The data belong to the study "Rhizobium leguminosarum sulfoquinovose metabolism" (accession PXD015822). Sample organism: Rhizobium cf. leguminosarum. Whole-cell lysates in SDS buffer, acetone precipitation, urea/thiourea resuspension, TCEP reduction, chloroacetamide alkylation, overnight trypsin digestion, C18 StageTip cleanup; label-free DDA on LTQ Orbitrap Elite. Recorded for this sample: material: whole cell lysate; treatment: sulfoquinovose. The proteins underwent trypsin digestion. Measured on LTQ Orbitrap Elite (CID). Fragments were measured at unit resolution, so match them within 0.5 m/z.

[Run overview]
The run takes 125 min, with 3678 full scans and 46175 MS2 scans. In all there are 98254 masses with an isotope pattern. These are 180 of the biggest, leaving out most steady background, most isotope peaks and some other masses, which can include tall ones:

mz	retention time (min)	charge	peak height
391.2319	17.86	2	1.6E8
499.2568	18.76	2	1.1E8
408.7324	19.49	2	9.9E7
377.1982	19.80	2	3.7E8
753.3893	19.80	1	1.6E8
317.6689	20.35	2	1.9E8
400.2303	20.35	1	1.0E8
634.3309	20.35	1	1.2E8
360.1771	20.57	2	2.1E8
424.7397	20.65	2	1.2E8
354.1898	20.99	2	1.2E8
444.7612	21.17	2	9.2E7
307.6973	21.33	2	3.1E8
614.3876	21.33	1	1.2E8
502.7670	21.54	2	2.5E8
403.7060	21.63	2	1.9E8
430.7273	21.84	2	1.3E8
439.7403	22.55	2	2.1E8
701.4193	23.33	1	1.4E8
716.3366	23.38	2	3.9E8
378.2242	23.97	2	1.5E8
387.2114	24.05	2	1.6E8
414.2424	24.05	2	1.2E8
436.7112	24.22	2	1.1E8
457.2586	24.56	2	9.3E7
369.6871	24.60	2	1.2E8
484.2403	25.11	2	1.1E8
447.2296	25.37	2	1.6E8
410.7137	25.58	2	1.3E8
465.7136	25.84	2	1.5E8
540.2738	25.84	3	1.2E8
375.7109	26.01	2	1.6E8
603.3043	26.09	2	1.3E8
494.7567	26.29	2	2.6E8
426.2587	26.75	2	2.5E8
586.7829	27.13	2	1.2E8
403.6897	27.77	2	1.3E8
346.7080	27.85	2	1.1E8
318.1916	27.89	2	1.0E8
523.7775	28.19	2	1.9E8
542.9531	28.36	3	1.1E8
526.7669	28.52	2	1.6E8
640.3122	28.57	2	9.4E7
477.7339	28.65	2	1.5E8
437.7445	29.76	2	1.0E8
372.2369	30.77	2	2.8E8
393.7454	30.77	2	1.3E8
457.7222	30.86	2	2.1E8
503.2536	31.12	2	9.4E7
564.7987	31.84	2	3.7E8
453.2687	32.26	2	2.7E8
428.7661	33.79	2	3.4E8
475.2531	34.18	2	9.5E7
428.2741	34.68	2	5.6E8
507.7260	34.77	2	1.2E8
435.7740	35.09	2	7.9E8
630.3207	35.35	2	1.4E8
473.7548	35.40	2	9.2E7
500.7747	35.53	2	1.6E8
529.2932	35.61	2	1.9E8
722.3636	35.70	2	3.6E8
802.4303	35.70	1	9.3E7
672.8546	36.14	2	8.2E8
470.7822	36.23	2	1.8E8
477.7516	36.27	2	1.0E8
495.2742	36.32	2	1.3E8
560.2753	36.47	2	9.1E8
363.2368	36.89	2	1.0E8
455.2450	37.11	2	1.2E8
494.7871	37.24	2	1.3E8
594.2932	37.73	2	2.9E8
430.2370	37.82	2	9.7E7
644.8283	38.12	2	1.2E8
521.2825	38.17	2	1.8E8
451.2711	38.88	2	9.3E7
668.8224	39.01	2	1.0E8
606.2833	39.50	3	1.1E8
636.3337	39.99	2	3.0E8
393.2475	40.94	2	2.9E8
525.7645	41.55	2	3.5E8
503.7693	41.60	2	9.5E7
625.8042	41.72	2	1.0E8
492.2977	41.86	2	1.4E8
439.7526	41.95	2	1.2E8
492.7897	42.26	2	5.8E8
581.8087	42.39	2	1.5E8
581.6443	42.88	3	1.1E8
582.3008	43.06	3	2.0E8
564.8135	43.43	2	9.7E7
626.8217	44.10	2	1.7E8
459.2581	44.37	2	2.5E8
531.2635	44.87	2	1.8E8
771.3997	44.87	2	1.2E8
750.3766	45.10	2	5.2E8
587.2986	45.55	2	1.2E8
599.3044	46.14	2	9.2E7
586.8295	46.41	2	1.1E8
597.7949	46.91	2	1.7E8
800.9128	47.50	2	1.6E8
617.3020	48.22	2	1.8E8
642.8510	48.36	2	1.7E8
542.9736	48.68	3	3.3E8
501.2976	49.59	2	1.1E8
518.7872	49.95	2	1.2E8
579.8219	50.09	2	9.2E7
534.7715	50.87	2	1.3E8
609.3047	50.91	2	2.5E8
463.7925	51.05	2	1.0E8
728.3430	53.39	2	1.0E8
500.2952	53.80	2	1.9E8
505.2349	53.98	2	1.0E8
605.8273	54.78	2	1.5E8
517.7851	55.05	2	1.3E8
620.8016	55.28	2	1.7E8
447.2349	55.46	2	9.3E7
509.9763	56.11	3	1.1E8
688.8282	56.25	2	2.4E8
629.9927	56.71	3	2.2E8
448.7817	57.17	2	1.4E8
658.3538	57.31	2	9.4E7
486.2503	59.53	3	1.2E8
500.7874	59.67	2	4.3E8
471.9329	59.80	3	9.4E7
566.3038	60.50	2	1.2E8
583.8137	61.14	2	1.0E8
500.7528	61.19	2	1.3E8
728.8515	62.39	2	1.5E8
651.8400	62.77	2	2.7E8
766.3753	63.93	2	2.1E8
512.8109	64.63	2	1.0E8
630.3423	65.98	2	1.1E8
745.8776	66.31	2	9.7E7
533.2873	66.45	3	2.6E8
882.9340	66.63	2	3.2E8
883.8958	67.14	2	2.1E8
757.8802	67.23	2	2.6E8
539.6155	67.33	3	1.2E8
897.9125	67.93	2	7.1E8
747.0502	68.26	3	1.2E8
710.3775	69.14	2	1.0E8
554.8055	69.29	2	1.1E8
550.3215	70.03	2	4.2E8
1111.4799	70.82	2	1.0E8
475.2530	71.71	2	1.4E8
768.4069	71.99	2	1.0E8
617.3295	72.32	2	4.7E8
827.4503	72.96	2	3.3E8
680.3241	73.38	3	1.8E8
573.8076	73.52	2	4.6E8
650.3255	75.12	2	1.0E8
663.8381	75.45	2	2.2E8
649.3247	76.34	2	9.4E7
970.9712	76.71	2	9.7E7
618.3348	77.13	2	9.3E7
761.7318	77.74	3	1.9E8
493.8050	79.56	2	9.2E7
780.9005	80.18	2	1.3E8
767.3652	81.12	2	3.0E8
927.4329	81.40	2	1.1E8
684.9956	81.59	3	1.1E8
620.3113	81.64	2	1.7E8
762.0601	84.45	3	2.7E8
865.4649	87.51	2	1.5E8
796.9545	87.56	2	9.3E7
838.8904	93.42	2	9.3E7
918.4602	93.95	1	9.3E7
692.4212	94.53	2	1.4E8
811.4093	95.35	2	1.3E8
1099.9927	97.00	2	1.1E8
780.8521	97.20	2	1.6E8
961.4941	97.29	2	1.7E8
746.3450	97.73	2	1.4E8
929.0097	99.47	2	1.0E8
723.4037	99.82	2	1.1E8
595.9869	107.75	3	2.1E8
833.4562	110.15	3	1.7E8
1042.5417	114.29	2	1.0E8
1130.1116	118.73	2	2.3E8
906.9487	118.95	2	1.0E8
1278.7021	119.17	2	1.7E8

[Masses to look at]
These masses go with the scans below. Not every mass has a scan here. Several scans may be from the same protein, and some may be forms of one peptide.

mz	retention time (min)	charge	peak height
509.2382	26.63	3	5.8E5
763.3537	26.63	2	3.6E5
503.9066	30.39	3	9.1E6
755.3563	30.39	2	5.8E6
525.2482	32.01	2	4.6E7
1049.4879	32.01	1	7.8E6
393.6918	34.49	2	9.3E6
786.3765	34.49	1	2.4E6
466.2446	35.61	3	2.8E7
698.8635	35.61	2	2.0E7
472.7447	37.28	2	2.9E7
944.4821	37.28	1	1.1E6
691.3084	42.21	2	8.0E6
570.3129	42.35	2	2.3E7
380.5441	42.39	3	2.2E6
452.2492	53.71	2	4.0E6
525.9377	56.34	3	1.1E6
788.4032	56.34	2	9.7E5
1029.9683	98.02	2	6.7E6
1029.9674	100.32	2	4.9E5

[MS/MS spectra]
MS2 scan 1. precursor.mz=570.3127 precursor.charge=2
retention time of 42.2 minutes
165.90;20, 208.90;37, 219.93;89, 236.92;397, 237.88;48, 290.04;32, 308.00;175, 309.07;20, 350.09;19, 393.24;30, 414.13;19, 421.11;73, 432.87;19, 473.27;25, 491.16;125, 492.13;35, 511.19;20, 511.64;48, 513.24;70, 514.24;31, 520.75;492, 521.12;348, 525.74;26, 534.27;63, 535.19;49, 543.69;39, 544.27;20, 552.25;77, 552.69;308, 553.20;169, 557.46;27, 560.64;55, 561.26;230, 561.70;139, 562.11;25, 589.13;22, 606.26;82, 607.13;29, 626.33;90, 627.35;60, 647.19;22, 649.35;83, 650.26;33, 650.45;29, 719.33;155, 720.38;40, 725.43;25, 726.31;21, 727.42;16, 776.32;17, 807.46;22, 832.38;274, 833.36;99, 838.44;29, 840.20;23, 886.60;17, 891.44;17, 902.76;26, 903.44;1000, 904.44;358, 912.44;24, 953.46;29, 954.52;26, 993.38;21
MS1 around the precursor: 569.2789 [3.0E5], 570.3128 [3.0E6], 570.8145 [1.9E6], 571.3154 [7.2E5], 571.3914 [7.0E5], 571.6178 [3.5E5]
Top hit: VHALLDGTWK 0.99
From: BMP family ABC transporter substrate-binding protein (HLI17_25365, A0A7Y2R8X7, Rhizobium laguerreae)
What each peak is: 491.16 y4+, 606.26 y5+, 719.33 y6+, 832.38 y7+, 903.44 y8+, 520.75 y9++, 236.92 b2+, 308.00 b3+, 421.11 b4+, 534.27 b5+, 649.35 b6+, 807.46 b8+, 993.38 b9+, 473.27 y4-H2O+, 589.13 y5-NH3+, 290.04 b3-H2O+, 393.24 a4+, 561.26 precursor-H2O++, 492.13 y4+ iso1, 607.13 y5+ iso1, 650.26 b6+ iso1, 720.38 y6+ iso1, 833.36 y7+ iso1, 904.44 y8+ iso1

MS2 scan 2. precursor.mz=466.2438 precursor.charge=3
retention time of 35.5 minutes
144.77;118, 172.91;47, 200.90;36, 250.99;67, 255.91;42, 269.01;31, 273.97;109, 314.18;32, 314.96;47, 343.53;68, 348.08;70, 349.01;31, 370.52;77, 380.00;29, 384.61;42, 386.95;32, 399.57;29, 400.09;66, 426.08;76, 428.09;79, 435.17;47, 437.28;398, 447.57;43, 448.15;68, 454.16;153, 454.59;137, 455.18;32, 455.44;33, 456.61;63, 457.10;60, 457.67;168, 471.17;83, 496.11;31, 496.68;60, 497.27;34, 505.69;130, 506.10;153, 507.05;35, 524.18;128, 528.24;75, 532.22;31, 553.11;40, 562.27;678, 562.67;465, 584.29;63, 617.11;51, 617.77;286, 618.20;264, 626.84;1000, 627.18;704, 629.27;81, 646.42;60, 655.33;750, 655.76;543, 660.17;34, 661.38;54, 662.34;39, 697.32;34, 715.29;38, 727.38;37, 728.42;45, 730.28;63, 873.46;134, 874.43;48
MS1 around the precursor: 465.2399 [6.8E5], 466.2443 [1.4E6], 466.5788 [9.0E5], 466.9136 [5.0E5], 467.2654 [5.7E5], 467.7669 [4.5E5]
Top hit: SGELHPFTGPINK 0.99
From: BMP family ABC transporter substrate-binding protein (HLI17_25365, A0A7Y2R8X7, Rhizobium laguerreae)
What each peak is: 471.17 y4+, 528.24 y5+, 629.27 y6+, 873.46 y8+, 437.28 y8++, 505.69 y9++, 562.27 y10++, 626.84 y11++, 655.33 y12++, 273.97 b3+, 524.18 b5+, 384.61 b7++, 435.17 b8++, 454.16 y4-NH3+, 617.77 y11-H2O++, 454.59 b9-H2O++, 874.43 y8+ iso1

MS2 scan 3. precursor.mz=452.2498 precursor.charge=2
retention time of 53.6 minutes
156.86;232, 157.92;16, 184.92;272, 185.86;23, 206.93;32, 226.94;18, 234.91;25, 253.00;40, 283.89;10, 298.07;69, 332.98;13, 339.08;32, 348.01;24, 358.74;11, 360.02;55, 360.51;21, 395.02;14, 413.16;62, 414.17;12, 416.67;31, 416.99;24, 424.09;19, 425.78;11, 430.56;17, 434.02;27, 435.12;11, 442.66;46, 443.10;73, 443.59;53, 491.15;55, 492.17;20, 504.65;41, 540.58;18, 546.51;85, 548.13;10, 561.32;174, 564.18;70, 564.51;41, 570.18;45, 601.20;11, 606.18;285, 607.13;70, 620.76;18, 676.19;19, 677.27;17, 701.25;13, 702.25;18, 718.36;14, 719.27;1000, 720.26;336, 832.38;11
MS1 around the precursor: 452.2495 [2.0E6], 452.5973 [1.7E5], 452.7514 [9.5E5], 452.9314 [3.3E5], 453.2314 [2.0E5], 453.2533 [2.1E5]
Against scan 1, the neutral mass is about 236.13 Da lighter. Recurring here: scan 1's y4+, y5+ and y6+. Moved by the same mass: scan 1's b4+ to 184.92 (b2+ here), b5+ to 298.07 (b3+ here), b6+ to 413.16 (b4+ here).
Top hit: ALLDGTWK 0.99
From: BMP family ABC transporter substrate-binding protein (HLI17_25365, A0A7Y2R8X7, Rhizobium laguerreae)
What each peak is: 434.02 y3+, 491.15 y4+, 606.18 y5+, 719.27 y6+, 360.02 y6++, 416.67 y7++, 184.92 b2+, 298.07 b3+, 413.16 b4+, 156.86 a2+, 443.10 precursor-H2O++, 414.17 b4+ iso1, 435.12 y3+ iso1, 492.17 y4+ iso1, 607.13 y5+ iso1, 720.26 y6+ iso1

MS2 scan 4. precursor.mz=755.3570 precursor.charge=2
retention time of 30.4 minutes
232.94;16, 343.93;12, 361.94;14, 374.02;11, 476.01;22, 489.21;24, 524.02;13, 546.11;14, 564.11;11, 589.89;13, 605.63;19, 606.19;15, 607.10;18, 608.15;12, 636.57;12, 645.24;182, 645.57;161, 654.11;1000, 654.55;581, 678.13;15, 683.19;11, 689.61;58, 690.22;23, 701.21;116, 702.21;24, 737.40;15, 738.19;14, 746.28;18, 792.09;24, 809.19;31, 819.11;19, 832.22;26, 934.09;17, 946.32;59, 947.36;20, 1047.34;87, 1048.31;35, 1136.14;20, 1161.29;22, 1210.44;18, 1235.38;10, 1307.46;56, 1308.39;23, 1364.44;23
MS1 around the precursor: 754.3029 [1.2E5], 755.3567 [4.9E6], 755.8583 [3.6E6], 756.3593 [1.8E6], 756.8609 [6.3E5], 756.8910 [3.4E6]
Top hit: MAPYTNMPDDVKK 0.99
From: BMP family ABC transporter substrate-binding protein (HLI17_25365, A0A7Y2R8X7, Rhizobium laguerreae)
What each peak is: 489.21 y4+, 701.21 y6+, 832.22 y7+, 946.32 y8+, 1047.34 y9+, 1307.46 y11+, 654.11 y11++, 689.61 y12++, 564.11 b5+, 678.13 b6+, 809.19 b7+, 1235.38 b11+, 645.24 y11-H2O++, 546.11 b5-H2O+, 792.09 b7-NH3+, 702.21 y6+ iso1, 947.36 y8+ iso1, 1048.31 y9+ iso1, 1308.39 y11+ iso1

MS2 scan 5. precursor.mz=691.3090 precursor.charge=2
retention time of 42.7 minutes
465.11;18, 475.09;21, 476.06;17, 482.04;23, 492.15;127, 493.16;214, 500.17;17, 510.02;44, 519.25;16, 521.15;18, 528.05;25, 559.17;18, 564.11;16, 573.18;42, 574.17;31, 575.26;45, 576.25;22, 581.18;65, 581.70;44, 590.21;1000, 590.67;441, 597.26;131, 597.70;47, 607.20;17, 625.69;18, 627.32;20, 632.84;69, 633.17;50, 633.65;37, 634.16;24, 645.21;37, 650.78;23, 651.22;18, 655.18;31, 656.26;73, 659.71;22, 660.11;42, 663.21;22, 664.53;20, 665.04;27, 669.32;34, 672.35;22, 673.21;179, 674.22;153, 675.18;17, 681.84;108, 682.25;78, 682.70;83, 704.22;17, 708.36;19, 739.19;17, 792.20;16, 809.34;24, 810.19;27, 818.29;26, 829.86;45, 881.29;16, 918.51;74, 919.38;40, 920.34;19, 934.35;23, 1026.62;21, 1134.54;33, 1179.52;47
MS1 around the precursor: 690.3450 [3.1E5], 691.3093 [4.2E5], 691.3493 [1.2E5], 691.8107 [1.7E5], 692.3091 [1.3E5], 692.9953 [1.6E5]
Relative to scan 4, this peptide measures about 128.10 Da lighter. The peaks in common include scan 4's b7+. Shifted by that mass, divided by the ion's charge: that scan's y6+ to 573.18 (y5+ here), y8+ to 818.29 (y7+ here), y11+ to 1179.52 (y10+ here), y11++ to 590.21 (y10++ here).
Top hit: MAPYTNMPDDVK 0.99
From: BMP family ABC transporter substrate-binding protein (HLI17_25365, A0A7Y2R8X7, Rhizobium laguerreae)
What each peak is: 573.18 y5+, 818.29 y7+, 1179.52 y10+, 590.21 y10++, 809.34 b7+

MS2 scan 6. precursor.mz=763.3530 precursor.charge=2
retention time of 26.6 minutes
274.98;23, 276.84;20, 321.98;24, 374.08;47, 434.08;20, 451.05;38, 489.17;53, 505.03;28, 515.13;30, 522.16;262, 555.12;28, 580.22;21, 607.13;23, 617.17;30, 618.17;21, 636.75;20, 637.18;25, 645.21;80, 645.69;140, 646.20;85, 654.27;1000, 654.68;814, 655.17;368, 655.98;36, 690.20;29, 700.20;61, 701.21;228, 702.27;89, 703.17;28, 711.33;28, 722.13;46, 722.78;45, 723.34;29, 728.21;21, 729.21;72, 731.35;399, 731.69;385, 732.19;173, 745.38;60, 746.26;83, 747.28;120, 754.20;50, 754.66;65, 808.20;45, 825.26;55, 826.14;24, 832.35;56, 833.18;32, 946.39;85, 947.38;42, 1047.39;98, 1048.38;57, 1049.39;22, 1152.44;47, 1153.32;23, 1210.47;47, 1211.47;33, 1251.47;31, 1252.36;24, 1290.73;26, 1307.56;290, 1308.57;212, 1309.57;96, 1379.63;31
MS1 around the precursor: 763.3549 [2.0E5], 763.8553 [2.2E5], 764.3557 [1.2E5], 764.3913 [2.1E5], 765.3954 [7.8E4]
Compared with scan 4, this peptide measures about 15.99 Da heavier. Shared peaks include scan 4's y4+, y6+, y7+, y8+, y9+, y11+ and y11++. Moved by the same mass: scan 4's b5+ to 580.22, b7+ to 825.26, b11+ to 1251.47.
Top hit: M(+15.99)APYTNMPDDVKK 0.99
From: BMP family ABC transporter substrate-binding protein (HLI17_25365, A0A7Y2R8X7, Rhizobium laguerreae)
What each peak is: 374.08 y3+, 489.17 y4+, 701.21 y6+, 832.35 y7+, 946.39 y8+, 1047.39 y9+, 1210.47 y10+, 1307.56 y11+, 654.27 y11++, 580.22 b5+, 825.26 b7+, 1152.44 b10+, 1251.47 b11+, 1379.63 b12+, 645.21 y11-H2O++, 808.20 b7-NH3+, 451.05 a4+, 702.27 y6+ iso1, 826.14 b7+ iso1, 833.18 y7+ iso1, 947.38 y8+ iso1, 1048.38 y9+ iso1, 1153.32 b10+ iso1, 1211.47 y10+ iso1, 1252.36 b11+ iso1, 1308.57 y11+ iso1

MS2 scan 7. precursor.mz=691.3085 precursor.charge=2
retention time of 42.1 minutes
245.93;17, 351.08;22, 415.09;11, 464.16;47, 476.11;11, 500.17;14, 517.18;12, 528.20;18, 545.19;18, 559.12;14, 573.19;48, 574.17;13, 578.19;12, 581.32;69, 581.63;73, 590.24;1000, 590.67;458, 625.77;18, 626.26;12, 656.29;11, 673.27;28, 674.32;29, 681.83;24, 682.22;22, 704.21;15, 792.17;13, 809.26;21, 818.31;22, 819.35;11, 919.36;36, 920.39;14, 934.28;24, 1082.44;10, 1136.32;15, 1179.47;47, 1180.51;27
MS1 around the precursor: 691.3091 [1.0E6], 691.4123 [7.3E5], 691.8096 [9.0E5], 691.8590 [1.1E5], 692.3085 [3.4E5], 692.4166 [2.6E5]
The same precursor as scan 5. Shared peaks include scan 5's b7+, y5+, y7+, y10+ and y10++.
Top hit: MAPYTNMPDDVK 0.99
From: BMP family ABC transporter substrate-binding protein (HLI17_25365, A0A7Y2R8X7, Rhizobium laguerreae)
What each peak is: 573.19 y5+, 818.31 y7+, 919.36 y8+, 1179.47 y10+, 590.24 y10++, 809.26 b7+, 1136.32 b10+, 581.32 y10-H2O++, 682.22 precursor-H2O++, 574.17 y5+ iso1, 819.35 y7+ iso1, 920.39 y8+ iso1, 1180.51 y10+ iso1

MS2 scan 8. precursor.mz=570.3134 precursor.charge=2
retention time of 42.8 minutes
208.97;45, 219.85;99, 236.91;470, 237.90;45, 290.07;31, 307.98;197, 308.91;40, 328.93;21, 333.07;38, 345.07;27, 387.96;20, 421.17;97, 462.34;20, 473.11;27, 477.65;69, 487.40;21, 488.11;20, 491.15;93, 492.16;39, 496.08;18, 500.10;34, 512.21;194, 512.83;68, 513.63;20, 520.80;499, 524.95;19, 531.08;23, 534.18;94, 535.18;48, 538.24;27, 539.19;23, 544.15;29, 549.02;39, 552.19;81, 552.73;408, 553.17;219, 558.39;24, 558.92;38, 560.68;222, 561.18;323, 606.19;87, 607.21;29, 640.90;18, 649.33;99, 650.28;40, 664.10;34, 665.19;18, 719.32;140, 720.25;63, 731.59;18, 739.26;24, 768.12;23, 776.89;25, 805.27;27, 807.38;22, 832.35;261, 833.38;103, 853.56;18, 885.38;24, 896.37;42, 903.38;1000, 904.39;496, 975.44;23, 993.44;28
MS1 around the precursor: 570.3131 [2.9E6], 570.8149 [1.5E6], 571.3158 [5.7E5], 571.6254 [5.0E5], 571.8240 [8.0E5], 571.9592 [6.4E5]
Same precursor as scan 1. Shared peaks include scan 1's b8+, b9+, y4+, y5+, y6+, y7+, y8+ and y9++.
Top hit: VHALLDGTWK 0.99
From: BMP family ABC transporter substrate-binding protein (HLI17_25365, A0A7Y2R8X7, Rhizobium laguerreae)
What each peak is: 333.07 y2+, 491.15 y4+, 606.19 y5+, 719.32 y6+, 832.35 y7+, 903.38 y8+, 520.80 y9++, 236.91 b2+, 307.98 b3+, 421.17 b4+, 534.18 b5+, 649.33 b6+, 807.38 b8+, 993.44 b9+, 473.11 y4-H2O+, 885.38 y8-H2O+, 290.07 b3-H2O+, 975.44 b9-H2O+, 208.97 a2+, 561.18 precursor-H2O++, 492.16 y4+ iso1, 607.21 y5+ iso1, 650.28 b6+ iso1, 720.25 y6+ iso1, 833.38 y7+ iso1, 904.39 y8+ iso1

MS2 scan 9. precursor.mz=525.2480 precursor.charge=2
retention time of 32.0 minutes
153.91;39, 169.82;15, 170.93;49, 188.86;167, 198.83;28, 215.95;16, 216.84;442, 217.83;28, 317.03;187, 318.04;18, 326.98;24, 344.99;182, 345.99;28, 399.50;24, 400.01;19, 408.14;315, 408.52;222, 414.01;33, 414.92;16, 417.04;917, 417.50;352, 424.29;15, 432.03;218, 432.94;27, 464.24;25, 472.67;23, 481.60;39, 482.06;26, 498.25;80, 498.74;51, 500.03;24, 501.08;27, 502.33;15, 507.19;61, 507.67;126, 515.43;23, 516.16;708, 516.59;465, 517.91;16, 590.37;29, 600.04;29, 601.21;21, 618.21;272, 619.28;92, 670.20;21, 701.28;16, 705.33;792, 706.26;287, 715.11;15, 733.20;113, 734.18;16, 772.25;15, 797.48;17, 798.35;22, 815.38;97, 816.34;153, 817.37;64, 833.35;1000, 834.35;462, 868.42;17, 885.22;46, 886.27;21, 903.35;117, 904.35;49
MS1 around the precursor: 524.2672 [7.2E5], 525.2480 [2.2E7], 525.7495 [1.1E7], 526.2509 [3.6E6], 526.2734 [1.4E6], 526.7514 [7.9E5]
Top hit: SEQSWDGLK 0.99
From: BMP family ABC transporter substrate-binding protein (HLI17_25365, A0A7Y2R8X7, Rhizobium laguerreae)
What each peak is: 705.33 y6+, 833.35 y7+, 417.04 y7++, 481.60 y8++, 344.99 b3+, 733.20 b6+, 903.35 b8+, 815.38 y7-H2O+, 816.34 y7-NH3+, 198.83 b2-H2O+, 326.98 b3-H2O+, 885.22 b8-H2O+, 188.86 a2+, 216.84 b2+ or y4++, 317.03 y3+ or a3+, 432.03 b4+ or y4+, 618.21 y5+ or b5+, 516.16 precursor-H2O++, 706.26 y6+ iso1, 734.18 b6+ iso1, 817.37 y7-NH3+ iso1, 834.35 y7+ iso1, 904.35 b8+ iso1

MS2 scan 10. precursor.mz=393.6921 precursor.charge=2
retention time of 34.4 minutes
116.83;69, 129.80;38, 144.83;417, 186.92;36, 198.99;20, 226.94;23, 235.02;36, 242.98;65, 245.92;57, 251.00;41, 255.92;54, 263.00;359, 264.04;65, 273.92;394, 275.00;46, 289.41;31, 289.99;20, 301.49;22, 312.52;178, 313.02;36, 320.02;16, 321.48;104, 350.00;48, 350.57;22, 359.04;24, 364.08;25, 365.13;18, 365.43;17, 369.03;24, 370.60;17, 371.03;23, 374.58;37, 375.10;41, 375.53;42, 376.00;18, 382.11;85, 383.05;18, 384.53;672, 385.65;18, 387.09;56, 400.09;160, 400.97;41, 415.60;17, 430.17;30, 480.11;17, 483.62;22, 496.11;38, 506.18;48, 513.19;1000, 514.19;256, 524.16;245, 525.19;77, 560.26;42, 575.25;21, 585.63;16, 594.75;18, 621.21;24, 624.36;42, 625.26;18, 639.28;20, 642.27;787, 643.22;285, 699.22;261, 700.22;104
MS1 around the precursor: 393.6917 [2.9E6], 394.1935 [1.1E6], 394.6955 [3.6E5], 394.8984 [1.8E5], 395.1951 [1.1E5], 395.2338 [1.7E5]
Against scan 2, the neutral mass is about 610.34 Da lighter. Recurring here: that scan's b3+ and b5+. Moved by the same mass, divided by the ion's charge: that scan's y8+ to 263.00 (y2+ here), y11++ to 321.48 (y5++ here).
Top hit: SGELHPF 0.99
From: BMP family ABC transporter substrate-binding protein (HLI17_25365, A0A7Y2R8X7, Rhizobium laguerreae)
What each peak is: 263.00 y2+, 400.09 y3+, 513.19 y4+, 642.27 y5+, 321.48 y5++, 699.22 y6+, 144.83 b2+, 273.92 b3+, 387.09 b4+, 524.16 b5+, 621.21 b6+, 382.11 y3-H2O+, 312.52 y5-H2O++, 255.92 b3-H2O+, 369.03 b4-H2O+, 506.18 b5-H2O+, 384.53 precursor-H2O++, 383.05 y3-H2O+ iso1, 400.97 y3+ iso1, 514.19 y4+ iso1, 525.19 b5+ iso1, 643.22 y5+ iso1, 700.22 y6+ iso1

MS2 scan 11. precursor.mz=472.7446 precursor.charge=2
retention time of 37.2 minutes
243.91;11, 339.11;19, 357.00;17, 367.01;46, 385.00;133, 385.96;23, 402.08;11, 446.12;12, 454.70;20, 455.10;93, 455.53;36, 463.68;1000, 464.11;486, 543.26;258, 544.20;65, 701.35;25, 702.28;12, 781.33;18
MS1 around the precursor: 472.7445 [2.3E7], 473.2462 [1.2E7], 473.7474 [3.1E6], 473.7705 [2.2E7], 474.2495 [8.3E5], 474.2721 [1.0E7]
Top hit: QDGTPWLK 0.90
From: BMP family ABC transporter substrate-binding protein (HLI17_25365, A0A7Y2R8X7, Rhizobium laguerreae)
What each peak is: 543.26 y4+, 701.35 y6+, 402.08 b4+, 385.00 b4-NH3+, 463.68 precursor-H2O++, 385.96 b4-NH3+ iso1, 544.20 y4+ iso1, 702.28 y6+ iso1

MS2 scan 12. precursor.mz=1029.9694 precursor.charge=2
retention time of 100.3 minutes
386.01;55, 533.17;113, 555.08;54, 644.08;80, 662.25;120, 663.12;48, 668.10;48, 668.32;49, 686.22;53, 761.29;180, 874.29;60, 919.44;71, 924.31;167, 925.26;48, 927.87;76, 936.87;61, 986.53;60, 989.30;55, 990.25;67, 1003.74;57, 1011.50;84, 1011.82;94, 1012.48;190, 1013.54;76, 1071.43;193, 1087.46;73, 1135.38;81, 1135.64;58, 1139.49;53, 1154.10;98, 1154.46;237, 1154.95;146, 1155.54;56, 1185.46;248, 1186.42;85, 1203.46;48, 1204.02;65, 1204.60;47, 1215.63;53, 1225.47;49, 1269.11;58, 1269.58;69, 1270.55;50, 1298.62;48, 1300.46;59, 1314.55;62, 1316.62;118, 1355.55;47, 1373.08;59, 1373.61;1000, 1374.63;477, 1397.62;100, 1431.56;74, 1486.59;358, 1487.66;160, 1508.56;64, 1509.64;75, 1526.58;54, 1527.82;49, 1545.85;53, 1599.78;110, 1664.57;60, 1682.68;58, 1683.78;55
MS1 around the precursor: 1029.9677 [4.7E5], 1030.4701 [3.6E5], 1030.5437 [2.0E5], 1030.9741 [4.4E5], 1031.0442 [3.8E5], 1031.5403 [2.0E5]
Top hit: ADDGTLLGMNFYVEGVDDK 0.99
From: BMP family ABC transporter substrate-binding protein (HLI17_25365, A0A7Y2R8X7, Rhizobium laguerreae)
What each peak is: 533.17 y5+, 662.25 y6+, 761.29 y7+, 924.31 y8+, 1071.43 y9+, 1185.46 y10+, 1316.62 y11+, 1373.61 y12+, 1486.59 y13+, 1599.78 y14+, 936.87 y17++, 686.22 b7+, 874.29 b9+, 1135.38 b11+, 1397.62 b13+, 1526.58 b14+, 1682.68 b16+, 1355.55 y12-H2O+, 927.87 y17-H2O++, 555.08 b6-H2O+, 668.32 b7-H2O+, 1508.56 b14-H2O+, 1509.64 b14-NH3+, 663.12 y6+ iso1, 925.26 y8+ iso1, 1186.42 y10+ iso1, 1374.63 y12+ iso1, 1487.66 y13+ iso1

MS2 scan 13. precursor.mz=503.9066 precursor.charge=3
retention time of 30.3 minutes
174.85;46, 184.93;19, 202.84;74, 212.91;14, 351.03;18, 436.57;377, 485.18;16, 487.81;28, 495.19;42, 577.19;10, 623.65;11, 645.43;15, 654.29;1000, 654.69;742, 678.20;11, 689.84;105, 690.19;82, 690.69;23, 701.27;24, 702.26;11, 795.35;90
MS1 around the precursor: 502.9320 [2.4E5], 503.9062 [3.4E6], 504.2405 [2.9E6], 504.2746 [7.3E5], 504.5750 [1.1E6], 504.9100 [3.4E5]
The same neutral mass as scan 4, at another charge and at about the same time. Recurring here: that scan's b6+, y6+, y11++ and y12++.
Top hit: MAPYTNMPDDVKK 0.90
From: BMP family ABC transporter substrate-binding protein (HLI17_25365, A0A7Y2R8X7, Rhizobium laguerreae)
What each peak is: 701.27 y6+, 654.29 y11++, 436.57 y11+++, 689.84 y12++, 202.84 b2+, 678.20 b6+, 174.85 a2+, 702.26 y6+ iso1

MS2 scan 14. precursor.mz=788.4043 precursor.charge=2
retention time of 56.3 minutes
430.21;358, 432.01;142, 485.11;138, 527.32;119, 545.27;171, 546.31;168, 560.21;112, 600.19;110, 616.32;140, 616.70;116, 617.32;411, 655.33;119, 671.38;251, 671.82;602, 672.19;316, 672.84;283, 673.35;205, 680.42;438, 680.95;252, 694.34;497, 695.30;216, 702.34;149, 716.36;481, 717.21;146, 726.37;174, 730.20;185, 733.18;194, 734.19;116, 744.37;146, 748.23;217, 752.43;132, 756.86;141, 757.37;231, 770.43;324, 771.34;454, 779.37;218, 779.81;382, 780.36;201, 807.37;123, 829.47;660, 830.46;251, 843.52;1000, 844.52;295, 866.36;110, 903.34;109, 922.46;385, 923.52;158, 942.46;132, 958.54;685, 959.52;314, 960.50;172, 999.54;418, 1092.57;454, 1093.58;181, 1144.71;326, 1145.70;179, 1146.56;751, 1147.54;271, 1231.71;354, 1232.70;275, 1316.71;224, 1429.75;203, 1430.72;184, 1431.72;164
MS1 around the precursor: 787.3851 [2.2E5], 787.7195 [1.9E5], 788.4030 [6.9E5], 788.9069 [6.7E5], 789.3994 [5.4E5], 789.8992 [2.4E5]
Against scan 9, this peptide measures about 526.31 Da heavier. The peaks in common include that scan's b6+ and b8+. Moved by the same mass, divided by the ion's charge: that scan's y6+ to 1231.71 (y11+ here), y7++ to 680.42 (y12++ here).
Top hit: SEQSWDGLKDGILK 0.99
From: BMP family ABC transporter substrate-binding protein (HLI17_25365, A0A7Y2R8X7, Rhizobium laguerreae)
What each peak is: 430.21 y4+, 545.27 y5+, 843.52 y8+, 958.54 y9+, 1144.71 y10+, 1231.71 y11+, 616.32 y11++, 680.42 y12++, 733.18 b6+, 903.34 b8+, 1146.56 b10+, 1316.71 b12+, 1429.75 b13+, 527.32 y5-H2O+, 600.19 b5-H2O+, 716.36 b6-NH3+, 779.81 precursor-H2O++, 717.21 b6-NH3+ iso1, 734.19 b6+ iso1, 844.52 y8+ iso1, 959.52 y9+ iso1, 1145.70 y10+ iso1, 1147.54 b10+ iso1, 1232.70 y11+ iso1, 1430.72 b13+ iso1

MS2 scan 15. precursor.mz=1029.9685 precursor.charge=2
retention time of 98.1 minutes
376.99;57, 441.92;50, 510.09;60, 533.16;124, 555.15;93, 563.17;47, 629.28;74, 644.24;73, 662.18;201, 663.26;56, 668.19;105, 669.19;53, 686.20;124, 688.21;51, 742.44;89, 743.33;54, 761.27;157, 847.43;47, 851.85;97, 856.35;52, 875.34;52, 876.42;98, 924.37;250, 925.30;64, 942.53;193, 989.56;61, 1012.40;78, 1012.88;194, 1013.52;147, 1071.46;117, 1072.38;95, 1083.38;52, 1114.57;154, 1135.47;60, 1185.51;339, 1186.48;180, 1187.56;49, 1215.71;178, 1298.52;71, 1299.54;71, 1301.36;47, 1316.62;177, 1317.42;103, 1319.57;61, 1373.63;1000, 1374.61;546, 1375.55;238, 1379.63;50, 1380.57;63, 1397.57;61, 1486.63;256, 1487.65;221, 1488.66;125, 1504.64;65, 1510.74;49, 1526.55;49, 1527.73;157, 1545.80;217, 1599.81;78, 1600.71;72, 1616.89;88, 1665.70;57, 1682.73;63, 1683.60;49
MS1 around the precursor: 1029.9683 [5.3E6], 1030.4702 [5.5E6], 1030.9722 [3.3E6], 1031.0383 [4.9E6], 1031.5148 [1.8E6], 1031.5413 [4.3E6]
Same precursor as scan 12, but 2 min earlier. The peaks in common include scan 12's y7+, y8+, y9+, y10+, y11+, y12+, y13+ and y14+.
Top hit: ADDGTLLGMNFYVEGVDDK 0.99
From: BMP family ABC transporter substrate-binding protein (HLI17_25365, A0A7Y2R8X7, Rhizobium laguerreae)
What each peak is: 376.99 y3+, 533.16 y5+, 662.18 y6+, 761.27 y7+, 924.37 y8+, 1071.46 y9+, 1185.51 y10+, 1316.62 y11+, 1373.63 y12+, 1486.63 y13+, 1599.81 y14+, 686.20 b7+, 1135.47 b11+, 1397.57 b13+, 1526.55 b14+, 644.24 y6-H2O+, 1299.54 y11-NH3+, 555.15 b6-H2O+, 668.19 b7-H2O+, 856.35 b9-H2O+, 1379.63 b13-H2O+, 1380.57 b13-NH3+, 1665.70 b16-NH3+, 663.26 y6+ iso1, 669.19 b7-H2O+ iso1, 925.30 y8+ iso1, 1072.38 y9+ iso1, 1186.48 y10+ iso1, 1317.42 y11+ iso1, 1374.61 y12+ iso1, 1487.65 y13+ iso1, 1600.71 y14+ iso1

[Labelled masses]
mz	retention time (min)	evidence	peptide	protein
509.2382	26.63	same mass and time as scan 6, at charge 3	M(+15.99)APYTNMPDDVKK	BMP family ABC transporter substrate-binding protein (A0A7Y2R8X7)
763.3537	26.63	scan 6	M(+15.99)APYTNMPDDVKK	BMP family ABC transporter substrate-binding protein (A0A7Y2R8X7)
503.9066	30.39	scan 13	MAPYTNMPDDVKK	BMP family ABC transporter substrate-binding protein (A0A7Y2R8X7)
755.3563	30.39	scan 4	MAPYTNMPDDVKK	BMP family ABC transporter substrate-binding protein (A0A7Y2R8X7)
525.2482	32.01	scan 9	SEQSWDGLK	BMP family ABC transporter substrate-binding protein (A0A7Y2R8X7)
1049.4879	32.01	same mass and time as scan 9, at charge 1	SEQSWDGLK	BMP family ABC transporter substrate-binding protein (A0A7Y2R8X7)
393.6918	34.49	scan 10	SGELHPF	BMP family ABC transporter substrate-binding protein (A0A7Y2R8X7)
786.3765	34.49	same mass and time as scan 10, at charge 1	SGELHPF	BMP family ABC transporter substrate-binding protein (A0A7Y2R8X7)
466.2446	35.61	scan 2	SGELHPFTGPINK	BMP family ABC transporter substrate-binding protein (A0A7Y2R8X7)
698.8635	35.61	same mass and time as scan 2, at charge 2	SGELHPFTGPINK	BMP family ABC transporter substrate-binding protein (A0A7Y2R8X7)
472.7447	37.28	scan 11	QDGTPWLK	BMP family ABC transporter substrate-binding protein (A0A7Y2R8X7)
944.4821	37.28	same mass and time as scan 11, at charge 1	QDGTPWLK	BMP family ABC transporter substrate-binding protein (A0A7Y2R8X7)
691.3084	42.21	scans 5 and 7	MAPYTNMPDDVK	BMP family ABC transporter substrate-binding protein (A0A7Y2R8X7)
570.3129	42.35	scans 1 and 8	VHALLDGTWK	BMP family ABC transporter substrate-binding protein (A0A7Y2R8X7)
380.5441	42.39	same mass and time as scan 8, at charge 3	VHALLDGTWK	BMP family ABC transporter substrate-binding protein (A0A7Y2R8X7)
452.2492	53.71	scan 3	ALLDGTWK	BMP family ABC transporter substrate-binding protein (A0A7Y2R8X7)
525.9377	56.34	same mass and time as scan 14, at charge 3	SEQSWDGLKDGILK	BMP family ABC transporter substrate-binding protein (A0A7Y2R8X7)
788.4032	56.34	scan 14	SEQSWDGLKDGILK	BMP family ABC transporter substrate-binding protein (A0A7Y2R8X7)
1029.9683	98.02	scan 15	ADDGTLLGMNFYVEGVDDK	BMP family ABC transporter substrate-binding protein (A0A7Y2R8X7)
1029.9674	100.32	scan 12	ADDGTLLGMNFYVEGVDDK	BMP family ABC transporter substrate-binding protein (A0A7Y2R8X7)

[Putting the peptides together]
- Scans 1, 2, 3, 4, 5, 6, 7, 8, 9, 10, 11, 12, 13, 14 and 15: 10 peptides of BMP family ABC transporter substrate-binding protein (HLI17_25365, A0A7Y2R8X7, Rhizobium laguerreae). These scans cover residues 264-300, 311-331 and 336-354 of its 358 residues.